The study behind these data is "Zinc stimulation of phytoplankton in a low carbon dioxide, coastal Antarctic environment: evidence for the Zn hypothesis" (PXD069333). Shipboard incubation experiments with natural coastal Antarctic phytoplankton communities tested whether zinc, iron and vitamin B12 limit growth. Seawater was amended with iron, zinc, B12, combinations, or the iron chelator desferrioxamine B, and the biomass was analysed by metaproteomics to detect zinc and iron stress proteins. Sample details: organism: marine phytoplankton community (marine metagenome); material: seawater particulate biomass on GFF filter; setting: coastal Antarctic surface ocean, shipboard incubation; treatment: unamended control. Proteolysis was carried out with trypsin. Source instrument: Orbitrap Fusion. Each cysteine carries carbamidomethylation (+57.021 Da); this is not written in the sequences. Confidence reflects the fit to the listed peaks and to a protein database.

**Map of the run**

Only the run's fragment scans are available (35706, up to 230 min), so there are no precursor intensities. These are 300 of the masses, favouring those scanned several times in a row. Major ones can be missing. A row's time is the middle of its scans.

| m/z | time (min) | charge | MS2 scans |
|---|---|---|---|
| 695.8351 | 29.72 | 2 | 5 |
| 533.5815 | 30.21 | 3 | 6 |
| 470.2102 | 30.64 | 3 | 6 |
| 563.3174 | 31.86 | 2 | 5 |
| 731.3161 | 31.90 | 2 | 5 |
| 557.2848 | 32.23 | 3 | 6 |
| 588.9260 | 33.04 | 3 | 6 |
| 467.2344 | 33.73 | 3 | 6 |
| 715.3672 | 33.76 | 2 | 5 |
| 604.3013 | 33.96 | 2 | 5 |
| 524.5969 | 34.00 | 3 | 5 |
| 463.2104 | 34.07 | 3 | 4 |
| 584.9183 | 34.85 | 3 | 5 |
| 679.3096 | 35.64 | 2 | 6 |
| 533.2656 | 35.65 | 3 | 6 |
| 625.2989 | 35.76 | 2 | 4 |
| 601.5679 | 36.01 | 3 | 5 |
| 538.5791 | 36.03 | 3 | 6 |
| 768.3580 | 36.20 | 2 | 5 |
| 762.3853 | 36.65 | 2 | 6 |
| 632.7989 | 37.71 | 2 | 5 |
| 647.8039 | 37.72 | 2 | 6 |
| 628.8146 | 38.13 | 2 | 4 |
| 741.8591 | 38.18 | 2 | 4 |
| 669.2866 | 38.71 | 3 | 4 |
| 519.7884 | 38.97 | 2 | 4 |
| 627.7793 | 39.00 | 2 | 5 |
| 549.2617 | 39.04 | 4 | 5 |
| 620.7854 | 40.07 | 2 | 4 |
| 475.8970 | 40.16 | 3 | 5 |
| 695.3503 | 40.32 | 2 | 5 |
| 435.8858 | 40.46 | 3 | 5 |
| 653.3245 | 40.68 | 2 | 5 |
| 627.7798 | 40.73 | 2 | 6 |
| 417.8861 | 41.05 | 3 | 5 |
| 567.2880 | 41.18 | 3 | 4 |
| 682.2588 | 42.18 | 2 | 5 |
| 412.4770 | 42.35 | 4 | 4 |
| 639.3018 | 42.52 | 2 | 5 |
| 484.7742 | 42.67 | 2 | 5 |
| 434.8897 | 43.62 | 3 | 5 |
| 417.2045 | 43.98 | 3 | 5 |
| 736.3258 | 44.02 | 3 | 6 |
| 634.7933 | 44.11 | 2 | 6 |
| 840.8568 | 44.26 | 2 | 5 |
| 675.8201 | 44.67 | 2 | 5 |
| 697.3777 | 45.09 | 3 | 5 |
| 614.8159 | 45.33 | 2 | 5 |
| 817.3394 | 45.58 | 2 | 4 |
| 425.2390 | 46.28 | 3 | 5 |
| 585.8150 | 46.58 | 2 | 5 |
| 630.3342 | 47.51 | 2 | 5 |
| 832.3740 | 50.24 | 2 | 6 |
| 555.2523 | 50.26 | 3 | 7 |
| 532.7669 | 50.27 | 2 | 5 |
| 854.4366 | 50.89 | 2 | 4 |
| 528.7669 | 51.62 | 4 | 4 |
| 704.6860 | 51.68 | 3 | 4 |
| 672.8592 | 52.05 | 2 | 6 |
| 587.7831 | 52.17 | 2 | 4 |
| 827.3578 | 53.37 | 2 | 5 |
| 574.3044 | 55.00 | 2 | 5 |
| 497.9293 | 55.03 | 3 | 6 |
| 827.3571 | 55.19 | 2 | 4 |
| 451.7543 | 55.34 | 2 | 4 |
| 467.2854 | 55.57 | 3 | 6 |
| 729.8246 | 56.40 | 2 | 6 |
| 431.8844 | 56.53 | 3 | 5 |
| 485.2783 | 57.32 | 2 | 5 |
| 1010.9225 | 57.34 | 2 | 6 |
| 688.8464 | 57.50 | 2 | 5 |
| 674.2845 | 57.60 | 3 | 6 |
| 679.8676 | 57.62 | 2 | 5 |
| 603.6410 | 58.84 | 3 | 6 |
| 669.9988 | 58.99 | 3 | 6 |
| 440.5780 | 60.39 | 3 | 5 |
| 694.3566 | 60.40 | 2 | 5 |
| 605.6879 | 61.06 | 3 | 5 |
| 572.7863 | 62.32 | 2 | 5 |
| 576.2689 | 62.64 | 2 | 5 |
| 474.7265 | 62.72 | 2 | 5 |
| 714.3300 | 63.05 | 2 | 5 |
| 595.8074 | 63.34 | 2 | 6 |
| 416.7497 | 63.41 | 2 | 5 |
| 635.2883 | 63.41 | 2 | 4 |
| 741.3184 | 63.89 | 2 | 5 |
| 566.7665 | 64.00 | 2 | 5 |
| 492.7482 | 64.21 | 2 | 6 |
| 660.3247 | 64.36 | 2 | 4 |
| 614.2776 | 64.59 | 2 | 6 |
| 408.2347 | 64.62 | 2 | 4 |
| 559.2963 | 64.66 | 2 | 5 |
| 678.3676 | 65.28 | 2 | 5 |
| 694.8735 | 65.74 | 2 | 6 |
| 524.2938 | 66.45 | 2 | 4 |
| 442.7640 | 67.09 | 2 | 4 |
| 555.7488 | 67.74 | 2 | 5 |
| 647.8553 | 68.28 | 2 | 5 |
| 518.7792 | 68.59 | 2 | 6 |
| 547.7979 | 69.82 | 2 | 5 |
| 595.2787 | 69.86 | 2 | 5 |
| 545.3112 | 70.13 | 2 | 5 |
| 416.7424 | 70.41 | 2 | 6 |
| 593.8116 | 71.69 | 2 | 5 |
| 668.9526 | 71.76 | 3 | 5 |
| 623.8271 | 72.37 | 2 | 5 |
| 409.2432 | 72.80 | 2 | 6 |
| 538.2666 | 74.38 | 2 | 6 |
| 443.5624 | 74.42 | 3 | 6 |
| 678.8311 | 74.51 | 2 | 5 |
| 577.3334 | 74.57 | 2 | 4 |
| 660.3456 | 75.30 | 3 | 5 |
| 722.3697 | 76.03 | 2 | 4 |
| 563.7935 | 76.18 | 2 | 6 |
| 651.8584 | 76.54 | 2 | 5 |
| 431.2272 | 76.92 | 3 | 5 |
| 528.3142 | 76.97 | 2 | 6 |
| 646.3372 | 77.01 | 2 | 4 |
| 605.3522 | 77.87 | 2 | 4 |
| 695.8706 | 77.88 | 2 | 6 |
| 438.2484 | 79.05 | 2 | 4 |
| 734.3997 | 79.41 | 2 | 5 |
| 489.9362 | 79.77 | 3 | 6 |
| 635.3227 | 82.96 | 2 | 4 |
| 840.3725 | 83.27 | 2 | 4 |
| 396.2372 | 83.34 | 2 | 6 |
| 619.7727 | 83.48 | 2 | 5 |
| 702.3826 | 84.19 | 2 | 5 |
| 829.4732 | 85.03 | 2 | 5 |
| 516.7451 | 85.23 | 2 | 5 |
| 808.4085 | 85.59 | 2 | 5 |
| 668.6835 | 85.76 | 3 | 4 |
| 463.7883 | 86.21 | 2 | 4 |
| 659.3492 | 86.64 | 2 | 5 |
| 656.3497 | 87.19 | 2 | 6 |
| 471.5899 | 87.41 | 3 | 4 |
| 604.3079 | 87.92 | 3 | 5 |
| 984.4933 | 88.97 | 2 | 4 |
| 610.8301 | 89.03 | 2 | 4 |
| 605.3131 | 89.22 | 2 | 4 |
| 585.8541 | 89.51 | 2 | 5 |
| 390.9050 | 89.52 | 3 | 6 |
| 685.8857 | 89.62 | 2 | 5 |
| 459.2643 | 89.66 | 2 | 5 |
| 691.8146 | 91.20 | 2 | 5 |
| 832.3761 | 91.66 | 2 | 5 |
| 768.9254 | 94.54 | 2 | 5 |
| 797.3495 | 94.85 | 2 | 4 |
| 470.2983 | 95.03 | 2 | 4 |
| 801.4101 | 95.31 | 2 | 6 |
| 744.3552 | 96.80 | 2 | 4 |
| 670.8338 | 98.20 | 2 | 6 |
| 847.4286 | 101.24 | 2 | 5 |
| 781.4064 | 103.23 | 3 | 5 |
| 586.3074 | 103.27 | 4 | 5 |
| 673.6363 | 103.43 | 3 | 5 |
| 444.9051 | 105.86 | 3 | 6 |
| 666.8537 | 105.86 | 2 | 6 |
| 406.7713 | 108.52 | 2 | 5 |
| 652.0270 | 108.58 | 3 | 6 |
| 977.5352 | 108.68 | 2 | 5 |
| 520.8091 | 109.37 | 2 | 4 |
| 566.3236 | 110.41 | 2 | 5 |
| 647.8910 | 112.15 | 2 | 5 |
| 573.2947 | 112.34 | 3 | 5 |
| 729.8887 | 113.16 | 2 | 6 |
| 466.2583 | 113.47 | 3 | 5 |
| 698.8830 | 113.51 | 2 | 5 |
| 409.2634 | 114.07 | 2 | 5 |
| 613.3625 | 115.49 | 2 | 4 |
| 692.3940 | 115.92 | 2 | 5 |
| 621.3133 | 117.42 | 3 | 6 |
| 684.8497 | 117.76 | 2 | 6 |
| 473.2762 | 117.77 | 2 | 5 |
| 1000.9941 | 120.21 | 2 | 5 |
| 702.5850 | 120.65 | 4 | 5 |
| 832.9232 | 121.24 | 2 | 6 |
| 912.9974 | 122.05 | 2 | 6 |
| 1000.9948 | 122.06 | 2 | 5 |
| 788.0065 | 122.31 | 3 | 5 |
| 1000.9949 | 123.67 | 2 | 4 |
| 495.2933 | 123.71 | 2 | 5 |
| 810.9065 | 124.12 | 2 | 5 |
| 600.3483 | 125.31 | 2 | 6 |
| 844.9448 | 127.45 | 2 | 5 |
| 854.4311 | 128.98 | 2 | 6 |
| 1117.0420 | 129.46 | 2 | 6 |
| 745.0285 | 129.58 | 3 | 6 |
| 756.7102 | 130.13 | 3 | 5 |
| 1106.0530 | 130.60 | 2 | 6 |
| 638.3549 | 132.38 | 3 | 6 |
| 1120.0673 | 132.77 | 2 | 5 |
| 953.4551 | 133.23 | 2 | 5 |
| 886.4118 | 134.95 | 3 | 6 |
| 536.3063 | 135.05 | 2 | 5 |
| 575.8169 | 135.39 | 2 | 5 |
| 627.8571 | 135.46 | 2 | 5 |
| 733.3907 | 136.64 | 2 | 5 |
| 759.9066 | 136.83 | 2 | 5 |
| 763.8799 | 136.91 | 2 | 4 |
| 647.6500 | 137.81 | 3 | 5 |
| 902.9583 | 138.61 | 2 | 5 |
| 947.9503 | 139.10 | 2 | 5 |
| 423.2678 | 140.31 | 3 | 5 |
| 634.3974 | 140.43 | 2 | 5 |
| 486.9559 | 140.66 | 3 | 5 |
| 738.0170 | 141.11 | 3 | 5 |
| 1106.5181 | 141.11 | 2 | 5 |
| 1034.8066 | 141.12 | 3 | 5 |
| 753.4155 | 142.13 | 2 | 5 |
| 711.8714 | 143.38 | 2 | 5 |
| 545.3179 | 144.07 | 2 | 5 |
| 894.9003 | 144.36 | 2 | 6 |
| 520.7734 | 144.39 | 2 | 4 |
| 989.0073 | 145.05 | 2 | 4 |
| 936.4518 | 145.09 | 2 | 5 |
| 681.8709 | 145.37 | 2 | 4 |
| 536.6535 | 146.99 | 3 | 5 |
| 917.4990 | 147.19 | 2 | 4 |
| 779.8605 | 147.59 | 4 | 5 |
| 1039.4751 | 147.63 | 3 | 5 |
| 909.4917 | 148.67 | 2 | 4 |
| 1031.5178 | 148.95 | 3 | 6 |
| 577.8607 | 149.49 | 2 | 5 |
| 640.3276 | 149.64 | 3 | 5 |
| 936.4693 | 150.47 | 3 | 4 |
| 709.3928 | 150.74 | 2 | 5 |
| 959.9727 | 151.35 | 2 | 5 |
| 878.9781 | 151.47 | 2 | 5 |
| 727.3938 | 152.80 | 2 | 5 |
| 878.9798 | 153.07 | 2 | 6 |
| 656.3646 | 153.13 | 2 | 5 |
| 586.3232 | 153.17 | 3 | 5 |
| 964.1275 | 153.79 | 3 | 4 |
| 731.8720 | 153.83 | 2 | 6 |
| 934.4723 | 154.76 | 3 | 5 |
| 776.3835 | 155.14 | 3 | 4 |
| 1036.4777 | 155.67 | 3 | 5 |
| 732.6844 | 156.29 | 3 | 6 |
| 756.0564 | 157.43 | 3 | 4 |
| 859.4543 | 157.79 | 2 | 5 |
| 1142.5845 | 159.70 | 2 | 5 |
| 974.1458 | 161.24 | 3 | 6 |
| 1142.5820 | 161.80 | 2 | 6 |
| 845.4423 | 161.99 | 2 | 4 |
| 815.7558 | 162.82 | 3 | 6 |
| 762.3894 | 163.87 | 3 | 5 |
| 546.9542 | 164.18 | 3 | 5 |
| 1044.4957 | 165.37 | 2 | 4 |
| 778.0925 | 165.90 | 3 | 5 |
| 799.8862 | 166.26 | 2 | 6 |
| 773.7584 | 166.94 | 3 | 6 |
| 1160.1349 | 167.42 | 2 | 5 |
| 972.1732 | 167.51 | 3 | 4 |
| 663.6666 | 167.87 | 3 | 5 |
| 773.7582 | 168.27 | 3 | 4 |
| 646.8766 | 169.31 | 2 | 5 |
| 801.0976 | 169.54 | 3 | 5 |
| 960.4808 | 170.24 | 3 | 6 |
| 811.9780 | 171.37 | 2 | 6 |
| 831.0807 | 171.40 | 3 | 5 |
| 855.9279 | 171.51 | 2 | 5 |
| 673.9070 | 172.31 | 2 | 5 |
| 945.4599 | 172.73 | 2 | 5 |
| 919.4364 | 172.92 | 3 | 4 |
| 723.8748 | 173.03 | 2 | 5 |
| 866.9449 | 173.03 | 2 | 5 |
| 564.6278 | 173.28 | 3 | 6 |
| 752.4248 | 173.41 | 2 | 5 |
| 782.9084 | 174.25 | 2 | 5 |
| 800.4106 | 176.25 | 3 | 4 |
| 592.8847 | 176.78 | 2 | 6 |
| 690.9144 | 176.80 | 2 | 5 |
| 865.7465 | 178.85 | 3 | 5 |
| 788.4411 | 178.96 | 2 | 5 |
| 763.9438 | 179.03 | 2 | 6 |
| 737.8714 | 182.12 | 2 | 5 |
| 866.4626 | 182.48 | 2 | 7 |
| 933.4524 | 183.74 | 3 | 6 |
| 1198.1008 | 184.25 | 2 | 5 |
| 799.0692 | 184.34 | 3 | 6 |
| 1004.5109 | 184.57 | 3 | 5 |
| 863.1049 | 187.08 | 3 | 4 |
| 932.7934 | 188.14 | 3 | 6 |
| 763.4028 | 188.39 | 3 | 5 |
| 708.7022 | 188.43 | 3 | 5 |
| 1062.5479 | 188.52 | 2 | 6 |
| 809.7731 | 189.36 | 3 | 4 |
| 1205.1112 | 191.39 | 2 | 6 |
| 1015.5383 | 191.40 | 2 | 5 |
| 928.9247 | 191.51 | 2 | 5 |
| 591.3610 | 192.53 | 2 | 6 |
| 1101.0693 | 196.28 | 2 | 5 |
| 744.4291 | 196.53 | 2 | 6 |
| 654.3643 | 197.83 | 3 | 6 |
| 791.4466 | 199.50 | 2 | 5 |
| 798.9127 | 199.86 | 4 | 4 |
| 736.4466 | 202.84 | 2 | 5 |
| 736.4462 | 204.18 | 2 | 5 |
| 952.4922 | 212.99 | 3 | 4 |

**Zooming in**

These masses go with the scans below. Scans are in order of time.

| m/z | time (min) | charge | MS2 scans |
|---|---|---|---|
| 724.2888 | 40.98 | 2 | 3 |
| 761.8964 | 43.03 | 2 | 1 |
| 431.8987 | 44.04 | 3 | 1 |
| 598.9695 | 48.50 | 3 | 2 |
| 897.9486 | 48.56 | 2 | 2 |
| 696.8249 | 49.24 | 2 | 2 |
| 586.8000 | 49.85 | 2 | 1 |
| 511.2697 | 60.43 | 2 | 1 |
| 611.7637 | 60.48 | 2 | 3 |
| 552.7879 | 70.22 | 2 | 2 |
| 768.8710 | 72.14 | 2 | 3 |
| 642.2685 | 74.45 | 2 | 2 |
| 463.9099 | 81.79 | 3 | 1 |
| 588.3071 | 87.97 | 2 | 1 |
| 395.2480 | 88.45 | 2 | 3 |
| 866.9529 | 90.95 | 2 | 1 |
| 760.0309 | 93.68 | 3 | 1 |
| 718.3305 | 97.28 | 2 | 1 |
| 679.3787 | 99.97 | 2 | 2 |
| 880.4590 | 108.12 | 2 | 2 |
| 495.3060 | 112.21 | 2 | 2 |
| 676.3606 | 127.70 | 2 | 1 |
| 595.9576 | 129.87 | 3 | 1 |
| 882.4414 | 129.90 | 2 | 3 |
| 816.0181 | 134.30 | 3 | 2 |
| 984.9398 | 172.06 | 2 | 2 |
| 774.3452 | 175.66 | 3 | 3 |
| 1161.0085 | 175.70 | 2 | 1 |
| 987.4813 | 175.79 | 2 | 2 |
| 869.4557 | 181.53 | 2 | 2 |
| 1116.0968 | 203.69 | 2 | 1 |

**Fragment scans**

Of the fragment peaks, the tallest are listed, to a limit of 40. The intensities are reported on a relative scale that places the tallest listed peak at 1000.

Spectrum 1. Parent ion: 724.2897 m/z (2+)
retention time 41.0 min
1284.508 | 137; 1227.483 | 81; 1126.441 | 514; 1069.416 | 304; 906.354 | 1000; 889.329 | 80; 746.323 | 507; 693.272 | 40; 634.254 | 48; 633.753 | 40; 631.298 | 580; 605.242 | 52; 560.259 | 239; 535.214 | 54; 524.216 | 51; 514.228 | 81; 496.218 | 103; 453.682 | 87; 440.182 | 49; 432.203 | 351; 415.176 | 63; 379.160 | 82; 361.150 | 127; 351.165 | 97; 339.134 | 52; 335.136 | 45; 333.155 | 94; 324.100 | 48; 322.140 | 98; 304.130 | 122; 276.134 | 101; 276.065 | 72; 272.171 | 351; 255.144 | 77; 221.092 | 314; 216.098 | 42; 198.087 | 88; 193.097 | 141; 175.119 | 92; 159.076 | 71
Proposed sequence: YGTGYCDAQCPR
Probability: 99%
Interpreted peaks:
159.076  int. GT
175.119  y1
193.097  a2
198.087  int. GTG-H2O
216.098  int. GTG
221.092  b2
255.144  y2-NH3
272.171  y2
276.065  int. CD
304.130  b3-H2O
322.140  b3
324.100  int. YC
351.165  a4
361.150  b4-H2O
379.160  b4
415.176  y3-NH3
432.203  y3
453.682  y7^2+
524.216  b5-H2O
535.214  y8^2+
560.259  y4
605.242  y10-H2O^2+
631.298  y5
633.753  y11-H2O^2+
634.254  y11-H2O^2+ isotope
746.323  y6
889.329  y7-NH3
906.354  y7
1069.416  y8
1126.441  y9
1227.483  y10
1284.508  y11

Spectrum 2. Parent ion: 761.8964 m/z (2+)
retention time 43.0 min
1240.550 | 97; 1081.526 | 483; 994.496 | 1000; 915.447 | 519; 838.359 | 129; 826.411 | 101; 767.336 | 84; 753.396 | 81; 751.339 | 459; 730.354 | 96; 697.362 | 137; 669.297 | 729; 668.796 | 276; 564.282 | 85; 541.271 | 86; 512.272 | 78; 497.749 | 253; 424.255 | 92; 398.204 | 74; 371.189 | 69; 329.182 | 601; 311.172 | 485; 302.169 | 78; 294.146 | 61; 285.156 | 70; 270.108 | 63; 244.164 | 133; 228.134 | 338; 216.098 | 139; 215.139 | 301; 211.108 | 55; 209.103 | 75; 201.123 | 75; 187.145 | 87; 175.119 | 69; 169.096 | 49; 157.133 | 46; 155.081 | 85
Proposed sequence: unknown

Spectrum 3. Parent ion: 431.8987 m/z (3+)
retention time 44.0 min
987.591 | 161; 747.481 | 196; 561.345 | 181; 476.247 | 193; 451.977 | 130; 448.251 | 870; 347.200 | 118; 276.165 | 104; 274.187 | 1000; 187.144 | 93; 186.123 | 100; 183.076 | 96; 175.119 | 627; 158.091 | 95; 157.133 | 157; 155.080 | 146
Proposed sequence: KGVYIEQSDVR
Probability: 99%
Interpreted peaks:
158.091  y1-NH3
175.119  y1
186.123  b2
274.187  y2
448.251  b4
476.247  y4
561.345  b5

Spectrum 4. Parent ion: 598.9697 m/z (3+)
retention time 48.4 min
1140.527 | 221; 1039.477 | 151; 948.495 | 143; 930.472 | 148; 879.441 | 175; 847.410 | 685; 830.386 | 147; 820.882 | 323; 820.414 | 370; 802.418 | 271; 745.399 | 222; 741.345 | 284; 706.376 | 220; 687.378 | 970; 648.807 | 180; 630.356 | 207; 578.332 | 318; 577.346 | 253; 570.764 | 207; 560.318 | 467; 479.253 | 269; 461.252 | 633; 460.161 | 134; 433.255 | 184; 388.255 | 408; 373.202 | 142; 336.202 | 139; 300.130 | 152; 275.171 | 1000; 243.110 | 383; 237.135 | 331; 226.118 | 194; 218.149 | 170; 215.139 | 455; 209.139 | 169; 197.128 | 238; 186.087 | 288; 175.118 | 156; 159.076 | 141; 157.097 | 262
Proposed sequence: ELVHVQGGQCGNQIGAK
Probability: 99%
Interpreted peaks:
186.087  int. QG
209.139  int. VH-CO
215.139  a2
218.149  y2
237.135  int. VH
243.110  int. NQ
275.171  y3
300.130  int. GNQ
336.202  int. VHV
373.202  b7-H2O^2+
388.255  y4
460.161  int. QCGN
461.252  b4-H2O
560.318  b5-H2O
578.332  b5
630.356  y6
687.378  y7
745.399  b7-H2O
802.418  b8-H2O
830.386  y8-NH3
847.410  y8
930.472  b9-H2O
948.495  b9

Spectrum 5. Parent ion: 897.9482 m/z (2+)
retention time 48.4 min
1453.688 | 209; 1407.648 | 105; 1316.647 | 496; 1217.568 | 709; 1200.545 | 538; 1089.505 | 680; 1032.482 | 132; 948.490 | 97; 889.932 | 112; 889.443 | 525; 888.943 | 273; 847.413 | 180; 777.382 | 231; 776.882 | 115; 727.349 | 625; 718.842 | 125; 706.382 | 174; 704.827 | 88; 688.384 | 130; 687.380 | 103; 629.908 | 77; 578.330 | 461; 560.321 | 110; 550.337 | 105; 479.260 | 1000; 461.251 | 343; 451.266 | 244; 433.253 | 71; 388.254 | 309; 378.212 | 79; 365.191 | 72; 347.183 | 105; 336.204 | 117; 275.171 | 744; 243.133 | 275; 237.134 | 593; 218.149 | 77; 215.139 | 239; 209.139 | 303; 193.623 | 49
The same neutral mass as scan 4, in a different charge state and at about the same time. The peaks in common include scan 4's b5, b9, y2, y3, y4, y7 and y8.
Proposed sequence: ELVHVQGGQCGNQIGAK
Probability: 99%
Interpreted peaks:
209.139  int. VH-CO
215.139  a2
218.149  y2
237.134  int. VH
243.133  b2
275.171  y3
336.204  int. VHV
365.191  int. HVQ
388.254  y4
451.266  a4
461.251  b4-H2O
479.260  b4
550.337  a5
560.321  b5-H2O
578.330  b5
687.380  y7
688.384  b6-H2O
706.382  b6
718.842  y14-NH3^2+
727.349  y14^2+
776.882  y15^2+
847.413  y8
888.943  prec-H2O^2+
889.443  prec-NH3^2+
948.490  b9
1032.482  y10
1089.505  y11
1200.545  y12-NH3
1217.568  y12
1316.647  y13
1407.648  b13
1453.688  y14

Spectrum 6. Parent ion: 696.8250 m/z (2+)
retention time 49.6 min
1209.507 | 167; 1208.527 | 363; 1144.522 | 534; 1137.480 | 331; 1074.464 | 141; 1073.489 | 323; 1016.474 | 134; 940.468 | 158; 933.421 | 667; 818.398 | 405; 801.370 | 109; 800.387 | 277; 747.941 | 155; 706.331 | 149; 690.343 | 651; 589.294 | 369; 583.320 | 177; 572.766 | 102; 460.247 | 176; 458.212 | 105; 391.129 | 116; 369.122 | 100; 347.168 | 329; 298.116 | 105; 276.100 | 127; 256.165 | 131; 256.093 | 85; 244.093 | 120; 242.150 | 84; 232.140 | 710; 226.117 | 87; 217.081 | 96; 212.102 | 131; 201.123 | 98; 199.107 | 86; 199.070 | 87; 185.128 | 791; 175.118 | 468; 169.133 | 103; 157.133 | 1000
Proposed sequence: no reliable match

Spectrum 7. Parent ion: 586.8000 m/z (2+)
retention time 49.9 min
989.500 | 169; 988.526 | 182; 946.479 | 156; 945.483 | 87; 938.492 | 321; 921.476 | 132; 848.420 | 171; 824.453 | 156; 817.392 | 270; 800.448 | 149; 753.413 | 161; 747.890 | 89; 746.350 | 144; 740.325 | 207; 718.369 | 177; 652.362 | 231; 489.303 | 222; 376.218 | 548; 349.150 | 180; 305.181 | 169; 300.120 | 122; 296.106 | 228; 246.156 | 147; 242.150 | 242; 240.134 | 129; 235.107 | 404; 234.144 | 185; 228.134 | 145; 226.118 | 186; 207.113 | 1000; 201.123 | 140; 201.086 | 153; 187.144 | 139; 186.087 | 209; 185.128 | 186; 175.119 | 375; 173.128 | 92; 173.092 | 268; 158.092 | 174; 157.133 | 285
Proposed sequence: YANATYIAASK
Probability: 99%
Interpreted peaks:
157.133  int. IA-CO
158.092  int. AN-CO
173.092  int. AT
185.128  int. IA
186.087  int. AN
207.113  a2
234.144  y2
235.107  b2
305.181  y3
349.150  b3
376.218  y4
489.303  y5
652.362  y6
753.413  y7
824.453  y8
938.492  y9

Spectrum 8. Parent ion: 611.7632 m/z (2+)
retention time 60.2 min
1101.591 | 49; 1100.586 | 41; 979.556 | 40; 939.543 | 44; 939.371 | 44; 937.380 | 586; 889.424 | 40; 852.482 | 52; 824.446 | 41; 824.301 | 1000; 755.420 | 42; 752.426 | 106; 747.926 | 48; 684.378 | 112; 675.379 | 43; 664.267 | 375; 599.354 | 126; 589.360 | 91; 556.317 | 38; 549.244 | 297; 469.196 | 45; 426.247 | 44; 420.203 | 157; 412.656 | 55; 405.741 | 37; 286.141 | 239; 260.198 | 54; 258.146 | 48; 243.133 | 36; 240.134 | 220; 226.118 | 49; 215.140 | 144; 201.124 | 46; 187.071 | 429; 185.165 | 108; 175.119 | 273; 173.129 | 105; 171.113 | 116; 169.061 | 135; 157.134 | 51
Proposed sequence: EGVICDENMR
Probability: 75%
Not ruled out: other (confidence 25%)
Interpreted peaks:
169.061  b2-H2O
175.119  y1
187.071  b2
258.146  a3
286.141  b3
412.656  y6^2+
420.203  y3
469.196  y7^2+
549.244  y4
664.267  y5
824.301  y6
937.380  y7

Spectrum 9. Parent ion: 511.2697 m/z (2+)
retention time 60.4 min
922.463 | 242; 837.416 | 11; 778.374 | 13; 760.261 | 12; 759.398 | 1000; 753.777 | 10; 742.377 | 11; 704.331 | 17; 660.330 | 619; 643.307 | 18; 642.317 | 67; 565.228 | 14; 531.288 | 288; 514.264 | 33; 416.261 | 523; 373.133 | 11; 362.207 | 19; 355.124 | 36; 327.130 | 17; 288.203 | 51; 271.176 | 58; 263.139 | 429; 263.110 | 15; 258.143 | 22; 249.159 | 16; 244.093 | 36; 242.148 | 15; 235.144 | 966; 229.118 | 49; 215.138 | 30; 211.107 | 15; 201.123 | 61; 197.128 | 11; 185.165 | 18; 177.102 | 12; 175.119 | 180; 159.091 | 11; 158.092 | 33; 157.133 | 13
Proposed sequence: VYVEDGALR
Probability: 99%
Interpreted peaks:
158.092  y1-NH3
175.119  y1
201.123  int. VE-CO
211.107  int. VE-H2O
229.118  int. VE
235.144  a2
242.148  int. GAL
244.093  int. DGA
263.139  b2
271.176  y2-NH3
288.203  y2
362.207  b3
373.133  int. EDGA
416.261  y4
514.264  y5-NH3
531.288  y5
642.317  y6-H2O
643.307  y6-NH3
660.330  y6
742.377  y7-NH3
759.398  y7
922.463  y8

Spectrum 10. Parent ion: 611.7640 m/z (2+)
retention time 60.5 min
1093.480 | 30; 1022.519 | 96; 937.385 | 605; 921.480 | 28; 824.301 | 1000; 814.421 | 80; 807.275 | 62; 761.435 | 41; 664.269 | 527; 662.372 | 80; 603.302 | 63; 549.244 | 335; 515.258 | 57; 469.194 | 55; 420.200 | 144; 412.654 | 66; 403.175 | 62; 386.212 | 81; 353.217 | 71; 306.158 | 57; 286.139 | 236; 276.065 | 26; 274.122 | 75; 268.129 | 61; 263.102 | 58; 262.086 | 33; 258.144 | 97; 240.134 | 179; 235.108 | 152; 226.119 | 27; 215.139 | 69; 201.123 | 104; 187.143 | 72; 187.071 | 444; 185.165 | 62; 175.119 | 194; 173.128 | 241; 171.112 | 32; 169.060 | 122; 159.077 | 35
Proposed sequence: EGVICDENMR
Probability: 75%
Not ruled out: other (confidence 25%)
Interpreted peaks:
159.077  a2
169.060  b2-H2O
175.119  y1
187.071  b2
258.144  a3
268.129  b3-H2O
274.122  int. IC
276.065  int. CD
286.139  b3
306.158  y2
403.175  y3-NH3
412.654  y6^2+
420.200  y3
469.194  y7^2+
549.244  y4
664.269  y5
807.275  y6-NH3
824.301  y6
937.385  y7
1093.480  y9

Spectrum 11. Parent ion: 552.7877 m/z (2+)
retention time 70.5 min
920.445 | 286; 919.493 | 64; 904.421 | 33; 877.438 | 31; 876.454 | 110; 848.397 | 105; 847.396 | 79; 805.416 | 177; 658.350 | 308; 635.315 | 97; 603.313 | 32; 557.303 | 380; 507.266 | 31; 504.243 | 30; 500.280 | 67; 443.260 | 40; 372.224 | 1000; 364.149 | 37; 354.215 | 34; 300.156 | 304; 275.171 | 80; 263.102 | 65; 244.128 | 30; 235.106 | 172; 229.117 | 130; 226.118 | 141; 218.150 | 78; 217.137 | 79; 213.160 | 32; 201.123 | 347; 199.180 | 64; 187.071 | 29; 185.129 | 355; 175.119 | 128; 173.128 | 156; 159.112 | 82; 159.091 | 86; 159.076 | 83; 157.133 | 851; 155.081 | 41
Proposed sequence: AIDFTGGAPGAK
Probability: 99%
Interpreted peaks:
155.081  int. PG
157.133  a2
159.076  int. TG
185.129  b2
201.123  y2-NH3
218.150  y2
226.118  int. GAP
229.117  int. ID
235.106  int. DF-CO
263.102  int. DF
275.171  y3
300.156  b3
354.215  y4-H2O
364.149  int. DFT
372.224  y4
443.260  y5
500.280  y6
557.303  y7
658.350  y8
805.416  y9
920.445  y10

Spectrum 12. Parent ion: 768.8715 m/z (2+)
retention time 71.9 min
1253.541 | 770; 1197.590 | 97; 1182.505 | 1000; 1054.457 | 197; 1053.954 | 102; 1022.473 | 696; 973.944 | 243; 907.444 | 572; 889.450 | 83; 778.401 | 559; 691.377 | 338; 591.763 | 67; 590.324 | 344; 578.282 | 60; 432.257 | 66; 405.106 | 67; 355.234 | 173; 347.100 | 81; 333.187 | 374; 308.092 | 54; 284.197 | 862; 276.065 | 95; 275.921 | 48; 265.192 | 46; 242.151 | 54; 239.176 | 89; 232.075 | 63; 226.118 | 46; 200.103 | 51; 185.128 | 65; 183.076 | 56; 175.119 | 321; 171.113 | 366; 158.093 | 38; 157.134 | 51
Proposed sequence: GLLACDESTGTVGTR
Probability: 75%
Not ruled out: other (confidence 25%)
Interpreted peaks:
157.134  int. LA-CO
158.093  y1-NH3
171.113  b2
175.119  y1
185.128  int. LA
232.075  int. AC
276.065  int. CD
284.197  b3
333.187  y3
347.100  int. ACD
355.234  b4
405.106  int. CDE
432.257  y4
590.324  y6
591.763  y11^2+
691.377  y7
778.401  y8
907.444  y9
1022.473  y10
1182.505  y11
1253.541  y12

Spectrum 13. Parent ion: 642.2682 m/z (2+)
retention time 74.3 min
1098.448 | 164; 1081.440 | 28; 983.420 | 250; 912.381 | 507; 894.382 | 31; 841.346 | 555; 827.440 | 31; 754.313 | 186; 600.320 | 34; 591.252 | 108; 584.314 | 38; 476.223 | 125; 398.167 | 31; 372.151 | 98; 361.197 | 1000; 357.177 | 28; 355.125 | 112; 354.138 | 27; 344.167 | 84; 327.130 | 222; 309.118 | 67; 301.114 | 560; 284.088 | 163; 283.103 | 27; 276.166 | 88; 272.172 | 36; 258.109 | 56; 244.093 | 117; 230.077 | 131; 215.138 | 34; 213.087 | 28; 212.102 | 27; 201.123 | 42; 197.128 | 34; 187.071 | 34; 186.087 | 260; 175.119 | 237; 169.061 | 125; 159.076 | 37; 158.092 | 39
Proposed sequence: ANDAASYDDWR
Probability: 99%
Interpreted peaks:
158.092  a2
159.076  int. AS
169.061  b2-NH3
175.119  y1
186.087  b2
187.071  int. DA
230.077  int. ND
258.109  int. DAA
283.103  b3-H2O
284.088  b3-NH3
301.114  b3
344.167  y2-NH3
354.138  b4-H2O
355.125  b4-NH3
361.197  y2
372.151  b4
476.223  y3
591.252  y4
754.313  y5
841.346  y6
912.381  y7
983.420  y8
1098.448  y9

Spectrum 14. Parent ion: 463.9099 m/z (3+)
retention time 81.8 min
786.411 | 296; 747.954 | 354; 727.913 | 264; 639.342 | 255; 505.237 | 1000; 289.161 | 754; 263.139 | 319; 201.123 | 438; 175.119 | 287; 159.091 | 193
Proposed sequence: DIKPANFVTDGGR
Probability: 90%
Interpreted peaks:
175.119  y1
201.123  a2
289.161  y3
505.237  y5
639.342  b6
786.411  b7

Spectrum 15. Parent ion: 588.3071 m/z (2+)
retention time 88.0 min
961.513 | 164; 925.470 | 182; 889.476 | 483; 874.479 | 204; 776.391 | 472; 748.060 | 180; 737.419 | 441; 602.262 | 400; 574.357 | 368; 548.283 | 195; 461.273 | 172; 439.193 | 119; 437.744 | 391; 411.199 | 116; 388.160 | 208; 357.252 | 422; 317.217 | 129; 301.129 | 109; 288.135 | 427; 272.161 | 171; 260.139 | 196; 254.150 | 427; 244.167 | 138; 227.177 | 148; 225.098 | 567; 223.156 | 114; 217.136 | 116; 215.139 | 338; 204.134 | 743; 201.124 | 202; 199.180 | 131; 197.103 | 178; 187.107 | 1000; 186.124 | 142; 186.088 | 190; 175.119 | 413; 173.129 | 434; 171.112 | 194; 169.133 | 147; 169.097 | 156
Proposed sequence: DVSHYIGSIGK
Probability: 99%
Interpreted peaks:
186.124  y2-H2O
187.107  a2
204.134  y2
317.217  y3
388.160  int. SHY
411.199  a4
437.744  y8^2+
439.193  b4
461.273  y5
574.357  y6
602.262  b5
737.419  y7
874.479  y8
961.513  y9

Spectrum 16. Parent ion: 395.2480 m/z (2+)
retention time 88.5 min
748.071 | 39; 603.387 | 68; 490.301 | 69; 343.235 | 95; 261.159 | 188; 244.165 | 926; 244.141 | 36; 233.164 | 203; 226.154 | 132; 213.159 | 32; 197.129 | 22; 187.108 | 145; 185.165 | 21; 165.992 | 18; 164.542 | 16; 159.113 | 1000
Proposed sequence: SVIFVPK
Probability: 90%
Interpreted peaks:
159.113  a2
185.165  int. VI-CO
187.108  b2
197.129  int. VP
213.159  int. VI
226.154  y2-H2O
233.164  int. IF-CO
244.165  y2
261.159  int. IF
343.235  y3
490.301  y4
603.387  y5

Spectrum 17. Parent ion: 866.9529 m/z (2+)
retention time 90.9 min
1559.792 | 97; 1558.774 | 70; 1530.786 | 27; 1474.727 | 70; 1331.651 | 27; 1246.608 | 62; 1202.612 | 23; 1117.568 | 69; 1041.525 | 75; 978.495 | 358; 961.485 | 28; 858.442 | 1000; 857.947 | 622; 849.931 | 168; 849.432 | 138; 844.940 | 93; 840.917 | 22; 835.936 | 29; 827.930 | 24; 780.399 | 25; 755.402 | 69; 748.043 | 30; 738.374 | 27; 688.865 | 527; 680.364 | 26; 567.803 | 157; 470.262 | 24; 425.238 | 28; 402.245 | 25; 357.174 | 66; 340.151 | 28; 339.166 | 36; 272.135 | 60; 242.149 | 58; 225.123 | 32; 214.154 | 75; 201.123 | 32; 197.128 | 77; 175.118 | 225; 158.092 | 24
Proposed sequence: no reliable match

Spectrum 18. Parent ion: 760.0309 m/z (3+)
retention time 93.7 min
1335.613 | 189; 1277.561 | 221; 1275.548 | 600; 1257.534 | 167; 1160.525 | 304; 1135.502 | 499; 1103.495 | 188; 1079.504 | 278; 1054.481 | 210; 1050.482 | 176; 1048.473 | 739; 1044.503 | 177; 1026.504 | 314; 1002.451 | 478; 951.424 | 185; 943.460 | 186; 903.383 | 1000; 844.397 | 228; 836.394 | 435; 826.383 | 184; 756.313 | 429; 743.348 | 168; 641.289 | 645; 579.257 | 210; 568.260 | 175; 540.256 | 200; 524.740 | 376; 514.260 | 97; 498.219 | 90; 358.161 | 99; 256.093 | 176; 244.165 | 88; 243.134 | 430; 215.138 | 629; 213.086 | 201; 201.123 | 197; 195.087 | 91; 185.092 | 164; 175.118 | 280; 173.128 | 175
Proposed sequence: GHTGYLNTVTVSPDGSLCASGGK
Probability: 90%
Interpreted peaks:
195.087  b2
524.740  y11^2+
568.260  y12^2+
579.257  y6
743.348  b7
826.383  b8-H2O
836.394  y9
844.397  b8
943.460  b9
951.424  y10
1026.504  b10-H2O
1044.503  b10
1048.473  y11
1135.502  y12
1335.613  y14

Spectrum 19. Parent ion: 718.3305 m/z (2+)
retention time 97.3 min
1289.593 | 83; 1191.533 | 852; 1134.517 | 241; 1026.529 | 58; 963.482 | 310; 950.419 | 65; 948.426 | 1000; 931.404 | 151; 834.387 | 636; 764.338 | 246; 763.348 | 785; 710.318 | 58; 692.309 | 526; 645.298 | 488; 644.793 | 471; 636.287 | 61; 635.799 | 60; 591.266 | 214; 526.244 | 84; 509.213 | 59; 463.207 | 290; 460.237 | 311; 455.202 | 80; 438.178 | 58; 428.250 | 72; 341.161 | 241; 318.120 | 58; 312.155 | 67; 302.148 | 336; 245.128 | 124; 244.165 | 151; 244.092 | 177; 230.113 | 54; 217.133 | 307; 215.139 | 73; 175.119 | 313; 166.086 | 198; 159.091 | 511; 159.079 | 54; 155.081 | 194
Proposed sequence: FPGWNAATQGACR
Probability: 99%
Interpreted peaks:
155.081  int. PG
159.091  W immonium
175.119  y1
217.133  a2
230.113  int. TQ
245.128  b2
302.148  b3
318.120  y2-NH3
341.161  int. PGW
455.202  int. PGWN
463.207  y4
591.266  y5
635.799  y12-H2O^2+
636.287  y12-NH3^2+
644.793  y12^2+
645.298  y12^2+ isotope
692.309  y6
763.348  y7
834.387  y8
931.404  y9-NH3
948.426  y9
1134.517  y10
1191.533  y11

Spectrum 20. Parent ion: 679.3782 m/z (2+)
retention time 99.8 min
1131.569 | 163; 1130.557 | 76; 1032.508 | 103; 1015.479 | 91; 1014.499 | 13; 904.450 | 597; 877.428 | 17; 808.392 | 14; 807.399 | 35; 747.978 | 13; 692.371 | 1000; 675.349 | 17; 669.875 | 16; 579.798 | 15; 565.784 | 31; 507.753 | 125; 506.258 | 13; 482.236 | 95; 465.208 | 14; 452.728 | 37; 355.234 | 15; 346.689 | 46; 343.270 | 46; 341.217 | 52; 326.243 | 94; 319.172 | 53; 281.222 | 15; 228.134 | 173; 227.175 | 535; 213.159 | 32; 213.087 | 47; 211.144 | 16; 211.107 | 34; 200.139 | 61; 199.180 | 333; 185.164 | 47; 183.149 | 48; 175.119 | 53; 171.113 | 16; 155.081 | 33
Proposed sequence: ILVQPDPIYGSR
Probability: 99%
Interpreted peaks:
175.119  y1
183.149  int. PI-CO
185.164  int. LV-CO
199.180  a2
200.139  int. VQ-CO
211.144  int. PI
213.087  int. PD
213.159  int. LV
227.175  b2
228.134  int. VQ
319.172  y3
326.243  b3
341.217  int. LVQ
346.689  y6^2+
452.728  y8^2+
465.208  y4-NH3
482.236  y4
507.753  y9-H2O^2+
675.349  y6-NH3
692.371  y6
807.399  y7
904.450  y8
1014.499  y9-H2O
1015.479  y9-NH3
1032.508  y9
1131.569  y10

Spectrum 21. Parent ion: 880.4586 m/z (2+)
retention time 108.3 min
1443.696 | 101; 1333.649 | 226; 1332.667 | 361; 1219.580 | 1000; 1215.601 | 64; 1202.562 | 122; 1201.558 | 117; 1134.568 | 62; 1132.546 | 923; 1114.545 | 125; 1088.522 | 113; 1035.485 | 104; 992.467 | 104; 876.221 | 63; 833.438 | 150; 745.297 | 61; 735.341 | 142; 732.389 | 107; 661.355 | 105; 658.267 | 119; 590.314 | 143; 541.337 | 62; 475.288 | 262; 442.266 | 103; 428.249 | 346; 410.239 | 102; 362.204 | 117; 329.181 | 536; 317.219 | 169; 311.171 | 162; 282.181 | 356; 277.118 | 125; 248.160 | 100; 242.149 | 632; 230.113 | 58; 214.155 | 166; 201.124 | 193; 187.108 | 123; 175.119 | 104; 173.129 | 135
Proposed sequence: VSIQISPSDTAADLNTK
Probability: 99%
Interpreted peaks:
173.129  int. SI-CO
187.108  b2
201.124  int. SI
214.155  int. IQ-CO
242.149  int. IQ
248.160  y2
282.181  b3-H2O
311.171  int. SIQ-H2O
329.181  int. SIQ
362.204  y3
410.239  b4-H2O
428.249  b4
442.266  int. SIQI
475.288  y4
541.337  b5
590.314  y5
661.355  y6
732.389  y7
833.438  y8
1035.485  y10
1114.545  y11-H2O
1132.546  y11
1201.558  y12-H2O
1202.562  y12-NH3
1219.580  y12
1332.667  y13
1443.696  y14-NH3

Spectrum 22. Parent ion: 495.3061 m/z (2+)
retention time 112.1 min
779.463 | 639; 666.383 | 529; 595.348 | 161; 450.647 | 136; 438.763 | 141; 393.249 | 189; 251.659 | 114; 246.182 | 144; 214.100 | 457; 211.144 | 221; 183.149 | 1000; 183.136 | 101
Proposed sequence: LPLATTFVK
Probability: 99%
Interpreted peaks:
183.149  a2
211.144  b2
246.182  y2
393.249  y3
438.763  y8^2+
595.348  y5
666.383  y6
779.463  y7

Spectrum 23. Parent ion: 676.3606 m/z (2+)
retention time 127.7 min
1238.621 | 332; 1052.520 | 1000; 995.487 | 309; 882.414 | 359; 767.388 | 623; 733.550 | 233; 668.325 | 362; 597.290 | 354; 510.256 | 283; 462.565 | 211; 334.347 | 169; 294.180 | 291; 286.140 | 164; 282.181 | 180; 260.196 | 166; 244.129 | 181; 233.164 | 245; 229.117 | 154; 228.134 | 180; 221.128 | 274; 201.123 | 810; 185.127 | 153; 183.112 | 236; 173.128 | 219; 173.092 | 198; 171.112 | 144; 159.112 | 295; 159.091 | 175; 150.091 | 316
Proposed sequence: VTVGLDVASSEFK
Probability: 99%
Interpreted peaks:
171.112  int. GL
173.128  a2
183.112  b2-H2O
201.123  b2
229.117  int. LD
282.181  b3-H2O
286.140  int. GLD
294.180  y2
510.256  y4
597.290  y5
668.325  y6
767.388  y7
882.414  y8
995.487  y9
1052.520  y10

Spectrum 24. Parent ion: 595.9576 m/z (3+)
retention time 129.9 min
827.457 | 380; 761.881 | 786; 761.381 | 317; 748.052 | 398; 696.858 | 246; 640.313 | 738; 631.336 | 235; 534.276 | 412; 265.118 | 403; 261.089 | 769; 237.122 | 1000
Proposed sequence: not identified

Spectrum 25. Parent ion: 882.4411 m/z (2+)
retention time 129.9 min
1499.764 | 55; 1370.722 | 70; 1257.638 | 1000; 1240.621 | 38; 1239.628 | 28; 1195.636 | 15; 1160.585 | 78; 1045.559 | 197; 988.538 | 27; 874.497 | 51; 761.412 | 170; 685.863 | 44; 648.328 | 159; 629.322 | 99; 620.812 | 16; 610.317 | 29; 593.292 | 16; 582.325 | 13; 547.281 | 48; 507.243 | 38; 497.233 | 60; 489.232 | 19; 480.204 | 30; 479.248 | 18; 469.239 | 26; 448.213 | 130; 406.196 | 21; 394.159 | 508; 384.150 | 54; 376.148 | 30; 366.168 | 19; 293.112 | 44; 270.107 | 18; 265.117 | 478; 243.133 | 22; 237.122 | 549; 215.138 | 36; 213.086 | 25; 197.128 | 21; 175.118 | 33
Proposed sequence: TYELPDGNIITVGSER
Probability: 99%
Interpreted peaks:
175.118  y1
197.128  int. IT-H2O
213.086  int. PD
215.138  int. IT
237.122  a2
243.133  int. EL
265.117  b2
270.107  int. PDG
293.112  int. YE
366.168  a3
376.148  b3-H2O
384.150  int. PDGN
394.159  b3
406.196  int. YEL
448.213  y4
479.248  a4
489.232  b4-H2O
497.233  int. PDGNI
507.243  b4
547.281  y5
610.317  int. PDGNII
620.812  y12-NH3^2+
629.322  y12^2+
648.328  y6
685.863  y13^2+
761.412  y7
874.497  y8
988.538  y9
1045.559  y10
1160.585  y11
1239.628  y12-H2O
1240.621  y12-NH3
1257.638  y12
1370.722  y13
1499.764  y14

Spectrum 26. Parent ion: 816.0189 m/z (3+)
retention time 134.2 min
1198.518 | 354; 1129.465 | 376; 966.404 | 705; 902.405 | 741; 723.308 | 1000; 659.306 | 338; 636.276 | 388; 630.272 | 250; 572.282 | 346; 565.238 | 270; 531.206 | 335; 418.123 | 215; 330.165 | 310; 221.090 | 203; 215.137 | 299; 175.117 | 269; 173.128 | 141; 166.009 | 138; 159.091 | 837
Proposed sequence: LTDAPCCLVTGEYGWSANM(+15.99)ER
Probability: 90%
Interpreted peaks:
159.091  W immonium
175.117  y1
215.137  b2
221.090  int. YG
330.165  b3
531.206  int. PCCL
565.238  y4
630.272  int. PCCLV
636.276  y5
659.306  y6-CH4SO
723.308  y6
902.405  y8-CH4SO
966.404  y8
1129.465  y9

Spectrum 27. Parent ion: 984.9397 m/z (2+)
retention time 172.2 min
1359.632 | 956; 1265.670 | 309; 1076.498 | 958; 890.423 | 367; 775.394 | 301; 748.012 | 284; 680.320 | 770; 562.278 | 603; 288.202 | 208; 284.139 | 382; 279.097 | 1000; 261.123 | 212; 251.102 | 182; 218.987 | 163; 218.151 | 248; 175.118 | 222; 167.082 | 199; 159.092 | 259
Proposed sequence: YDFPSPWWDNVSQEAK
Probability: 90%
Interpreted peaks:
159.092  W immonium
218.151  y2
251.102  a2
279.097  b2
284.139  int. PW
562.278  y5
680.320  y11^2+
775.394  y7
890.423  y8
1076.498  y9
1359.632  y11

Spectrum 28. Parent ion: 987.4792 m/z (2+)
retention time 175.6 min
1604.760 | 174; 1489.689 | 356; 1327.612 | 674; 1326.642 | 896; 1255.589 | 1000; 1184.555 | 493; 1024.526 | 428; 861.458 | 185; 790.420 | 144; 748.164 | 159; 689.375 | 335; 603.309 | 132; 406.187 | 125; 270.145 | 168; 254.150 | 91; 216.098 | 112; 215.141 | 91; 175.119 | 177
Proposed sequence: VGLTNYAACYATGLLCAR
Probability: 99%
Interpreted peaks:
175.119  y1
215.141  int. LT
216.098  int. TN
406.187  y3
689.375  y6
790.420  b8
861.458  y8
1024.526  y9
1184.555  b11
1255.589  y11
1326.642  y12
1489.689  y13

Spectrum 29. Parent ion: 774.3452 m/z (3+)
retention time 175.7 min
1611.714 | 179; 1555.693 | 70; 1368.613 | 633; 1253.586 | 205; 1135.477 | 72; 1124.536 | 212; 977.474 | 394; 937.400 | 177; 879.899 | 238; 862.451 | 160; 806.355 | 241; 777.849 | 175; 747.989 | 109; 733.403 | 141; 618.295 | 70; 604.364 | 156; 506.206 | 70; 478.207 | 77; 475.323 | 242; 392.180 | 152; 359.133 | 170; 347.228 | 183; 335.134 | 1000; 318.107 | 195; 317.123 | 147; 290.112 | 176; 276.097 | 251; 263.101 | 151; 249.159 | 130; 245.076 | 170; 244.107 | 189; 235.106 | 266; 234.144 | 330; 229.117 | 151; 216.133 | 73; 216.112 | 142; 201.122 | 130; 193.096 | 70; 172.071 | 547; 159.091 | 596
Proposed sequence: NGYIDFGWDDFDEETKLQ(+0.98)K
Probability: 80%
Not ruled out: other (confidence 20%)
Interpreted peaks:
159.091  W immonium
172.071  b2
201.122  int. ID-CO
216.112  int. GW-CO
229.117  int. ID
235.106  int. DF-CO
244.107  int. GW
245.076  int. DE
263.101  int. DF
317.123  b3-H2O
318.107  b3-NH3
335.134  b3
359.133  int. GWD
392.180  int. YID
618.295  y10-H2O^2+
777.849  y12^2+
806.355  y13^2+
879.899  y14^2+
937.400  y15^2+
1253.586  y10
1368.613  y11
1611.714  y13

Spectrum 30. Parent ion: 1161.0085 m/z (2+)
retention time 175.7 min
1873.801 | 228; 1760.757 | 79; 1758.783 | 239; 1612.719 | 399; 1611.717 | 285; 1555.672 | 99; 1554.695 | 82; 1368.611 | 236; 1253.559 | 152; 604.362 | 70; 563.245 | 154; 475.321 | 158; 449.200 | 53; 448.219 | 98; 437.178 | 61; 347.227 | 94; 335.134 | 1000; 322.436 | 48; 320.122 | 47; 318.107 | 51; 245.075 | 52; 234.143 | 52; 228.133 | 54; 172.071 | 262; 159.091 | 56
Proposed sequence: NGYIDFGWDDFDEETKLQ(+0.98)K
Probability: 65%
Not ruled out: other (confidence 35%)
Interpreted peaks:
159.091  W immonium
172.071  b2
245.075  int. DE
318.107  b3-NH3
320.122  int. DFG
335.134  b3
448.219  b4
449.200  int. GYID
563.245  b5
1368.611  y11
1554.695  y12
1611.717  y13
1612.719  y13 isotope
1758.783  y14
1873.801  y15

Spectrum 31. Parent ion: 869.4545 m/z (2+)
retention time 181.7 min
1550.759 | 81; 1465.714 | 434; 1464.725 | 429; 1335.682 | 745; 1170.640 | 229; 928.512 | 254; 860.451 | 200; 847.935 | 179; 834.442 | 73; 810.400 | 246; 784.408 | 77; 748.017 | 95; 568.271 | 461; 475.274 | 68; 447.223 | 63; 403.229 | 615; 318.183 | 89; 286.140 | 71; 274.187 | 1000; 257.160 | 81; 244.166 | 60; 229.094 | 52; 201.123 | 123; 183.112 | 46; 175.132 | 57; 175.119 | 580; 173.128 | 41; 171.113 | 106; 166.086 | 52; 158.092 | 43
Proposed sequence: AVFLDLEPTVIDEVR and a sodium ion in place of a proton (+21.982 Da), position not fixed by the fragments
Probability: 90%
Interpreted peaks:
158.092  y1-NH3
171.113  b2
173.128  int. TV-CO
175.119  y1
183.112  int. TV-H2O
201.123  int. TV
257.160  y2-NH3
274.187  y2
318.183  b3
403.229  y3
568.271  b5
784.408  y13^2+
810.400  b7
860.451  prec-H2O^2+
928.512  y8
1170.640  y10
1335.682  b12
1464.725  b13
1550.759  y13-NH3

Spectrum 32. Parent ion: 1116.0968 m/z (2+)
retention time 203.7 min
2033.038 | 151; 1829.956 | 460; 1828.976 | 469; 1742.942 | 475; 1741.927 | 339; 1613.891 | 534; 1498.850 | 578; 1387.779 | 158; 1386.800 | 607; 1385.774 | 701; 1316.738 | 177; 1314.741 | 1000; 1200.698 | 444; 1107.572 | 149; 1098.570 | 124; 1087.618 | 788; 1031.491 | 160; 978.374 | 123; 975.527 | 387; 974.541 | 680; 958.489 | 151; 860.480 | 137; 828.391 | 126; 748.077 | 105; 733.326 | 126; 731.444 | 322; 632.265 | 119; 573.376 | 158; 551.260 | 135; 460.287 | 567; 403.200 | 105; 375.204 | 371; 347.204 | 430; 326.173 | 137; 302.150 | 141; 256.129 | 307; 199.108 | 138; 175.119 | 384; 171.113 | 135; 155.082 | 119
Proposed sequence: TPGFSGADLANLLNESAILTAR
Probability: 90%
Interpreted peaks:
155.082  int. PG
171.113  a2
175.119  y1
199.108  b2
256.129  b3
302.150  int. PGF
347.204  y3
375.204  a4
403.200  b4
460.287  y4
573.376  y5
731.444  y7
733.326  b8
828.391  b9-H2O
860.480  y8
974.541  y9
1031.491  b11
1087.618  y10
1107.572  prec-NH3^2+
1200.698  y11
1314.741  y12
1385.774  y13
1498.850  y14
1613.891  y15
1741.927  y17
1742.942  y17 isotope
1828.976  y18
2033.038  y20

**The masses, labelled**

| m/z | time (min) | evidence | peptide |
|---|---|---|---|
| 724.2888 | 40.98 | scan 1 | YGTGYCDAQCPR |
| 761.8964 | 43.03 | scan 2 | unknown |
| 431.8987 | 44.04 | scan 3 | KGVYIEQSDVR |
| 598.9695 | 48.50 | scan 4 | ELVHVQGGQCGNQIGAK |
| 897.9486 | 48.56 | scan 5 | ELVHVQGGQCGNQIGAK |
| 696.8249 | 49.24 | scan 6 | unknown |
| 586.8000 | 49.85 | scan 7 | YANATYIAASK |
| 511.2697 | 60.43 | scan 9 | VYVEDGALR |
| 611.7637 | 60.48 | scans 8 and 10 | EGVICDENMR (uncertain) |
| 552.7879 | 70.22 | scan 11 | AIDFTGGAPGAK |
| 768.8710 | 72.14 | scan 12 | GLLACDESTGTVGTR (uncertain) |
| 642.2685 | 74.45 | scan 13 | ANDAASYDDWR |
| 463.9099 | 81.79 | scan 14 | DIKPANFVTDGGR |
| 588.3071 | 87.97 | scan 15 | DVSHYIGSIGK |
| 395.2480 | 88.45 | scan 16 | SVIFVPK |
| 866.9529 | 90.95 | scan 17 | unknown |
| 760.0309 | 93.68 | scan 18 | GHTGYLNTVTVSPDGSLCASGGK |
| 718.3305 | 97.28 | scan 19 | FPGWNAATQGACR |
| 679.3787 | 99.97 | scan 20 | ILVQPDPIYGSR |
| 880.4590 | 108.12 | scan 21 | VSIQISPSDTAADLNTK |
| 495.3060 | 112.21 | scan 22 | LPLATTFVK |
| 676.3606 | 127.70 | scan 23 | VTVGLDVASSEFK |
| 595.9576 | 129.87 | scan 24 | unknown |
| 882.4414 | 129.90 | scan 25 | TYELPDGNIITVGSER |
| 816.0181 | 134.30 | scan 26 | LTDAPCCLVTGEYGWSANM(+15.99)ER |
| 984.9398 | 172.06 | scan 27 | YDFPSPWWDNVSQEAK |
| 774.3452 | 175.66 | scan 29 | NGYIDFGWDDFDEETKLQ(+0.98)K (uncertain) |
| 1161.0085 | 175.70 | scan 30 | NGYIDFGWDDFDEETKLQ(+0.98)K (uncertain) |
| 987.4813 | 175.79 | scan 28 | VGLTNYAACYATGLLCAR |
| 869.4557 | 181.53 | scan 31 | AVFLDLEPTVIDEVR and a sodium ion in place of a proton (+21.982 Da), position not fixed by the fragments |
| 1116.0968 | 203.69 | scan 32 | TPGFSGADLANLLNESAILTAR |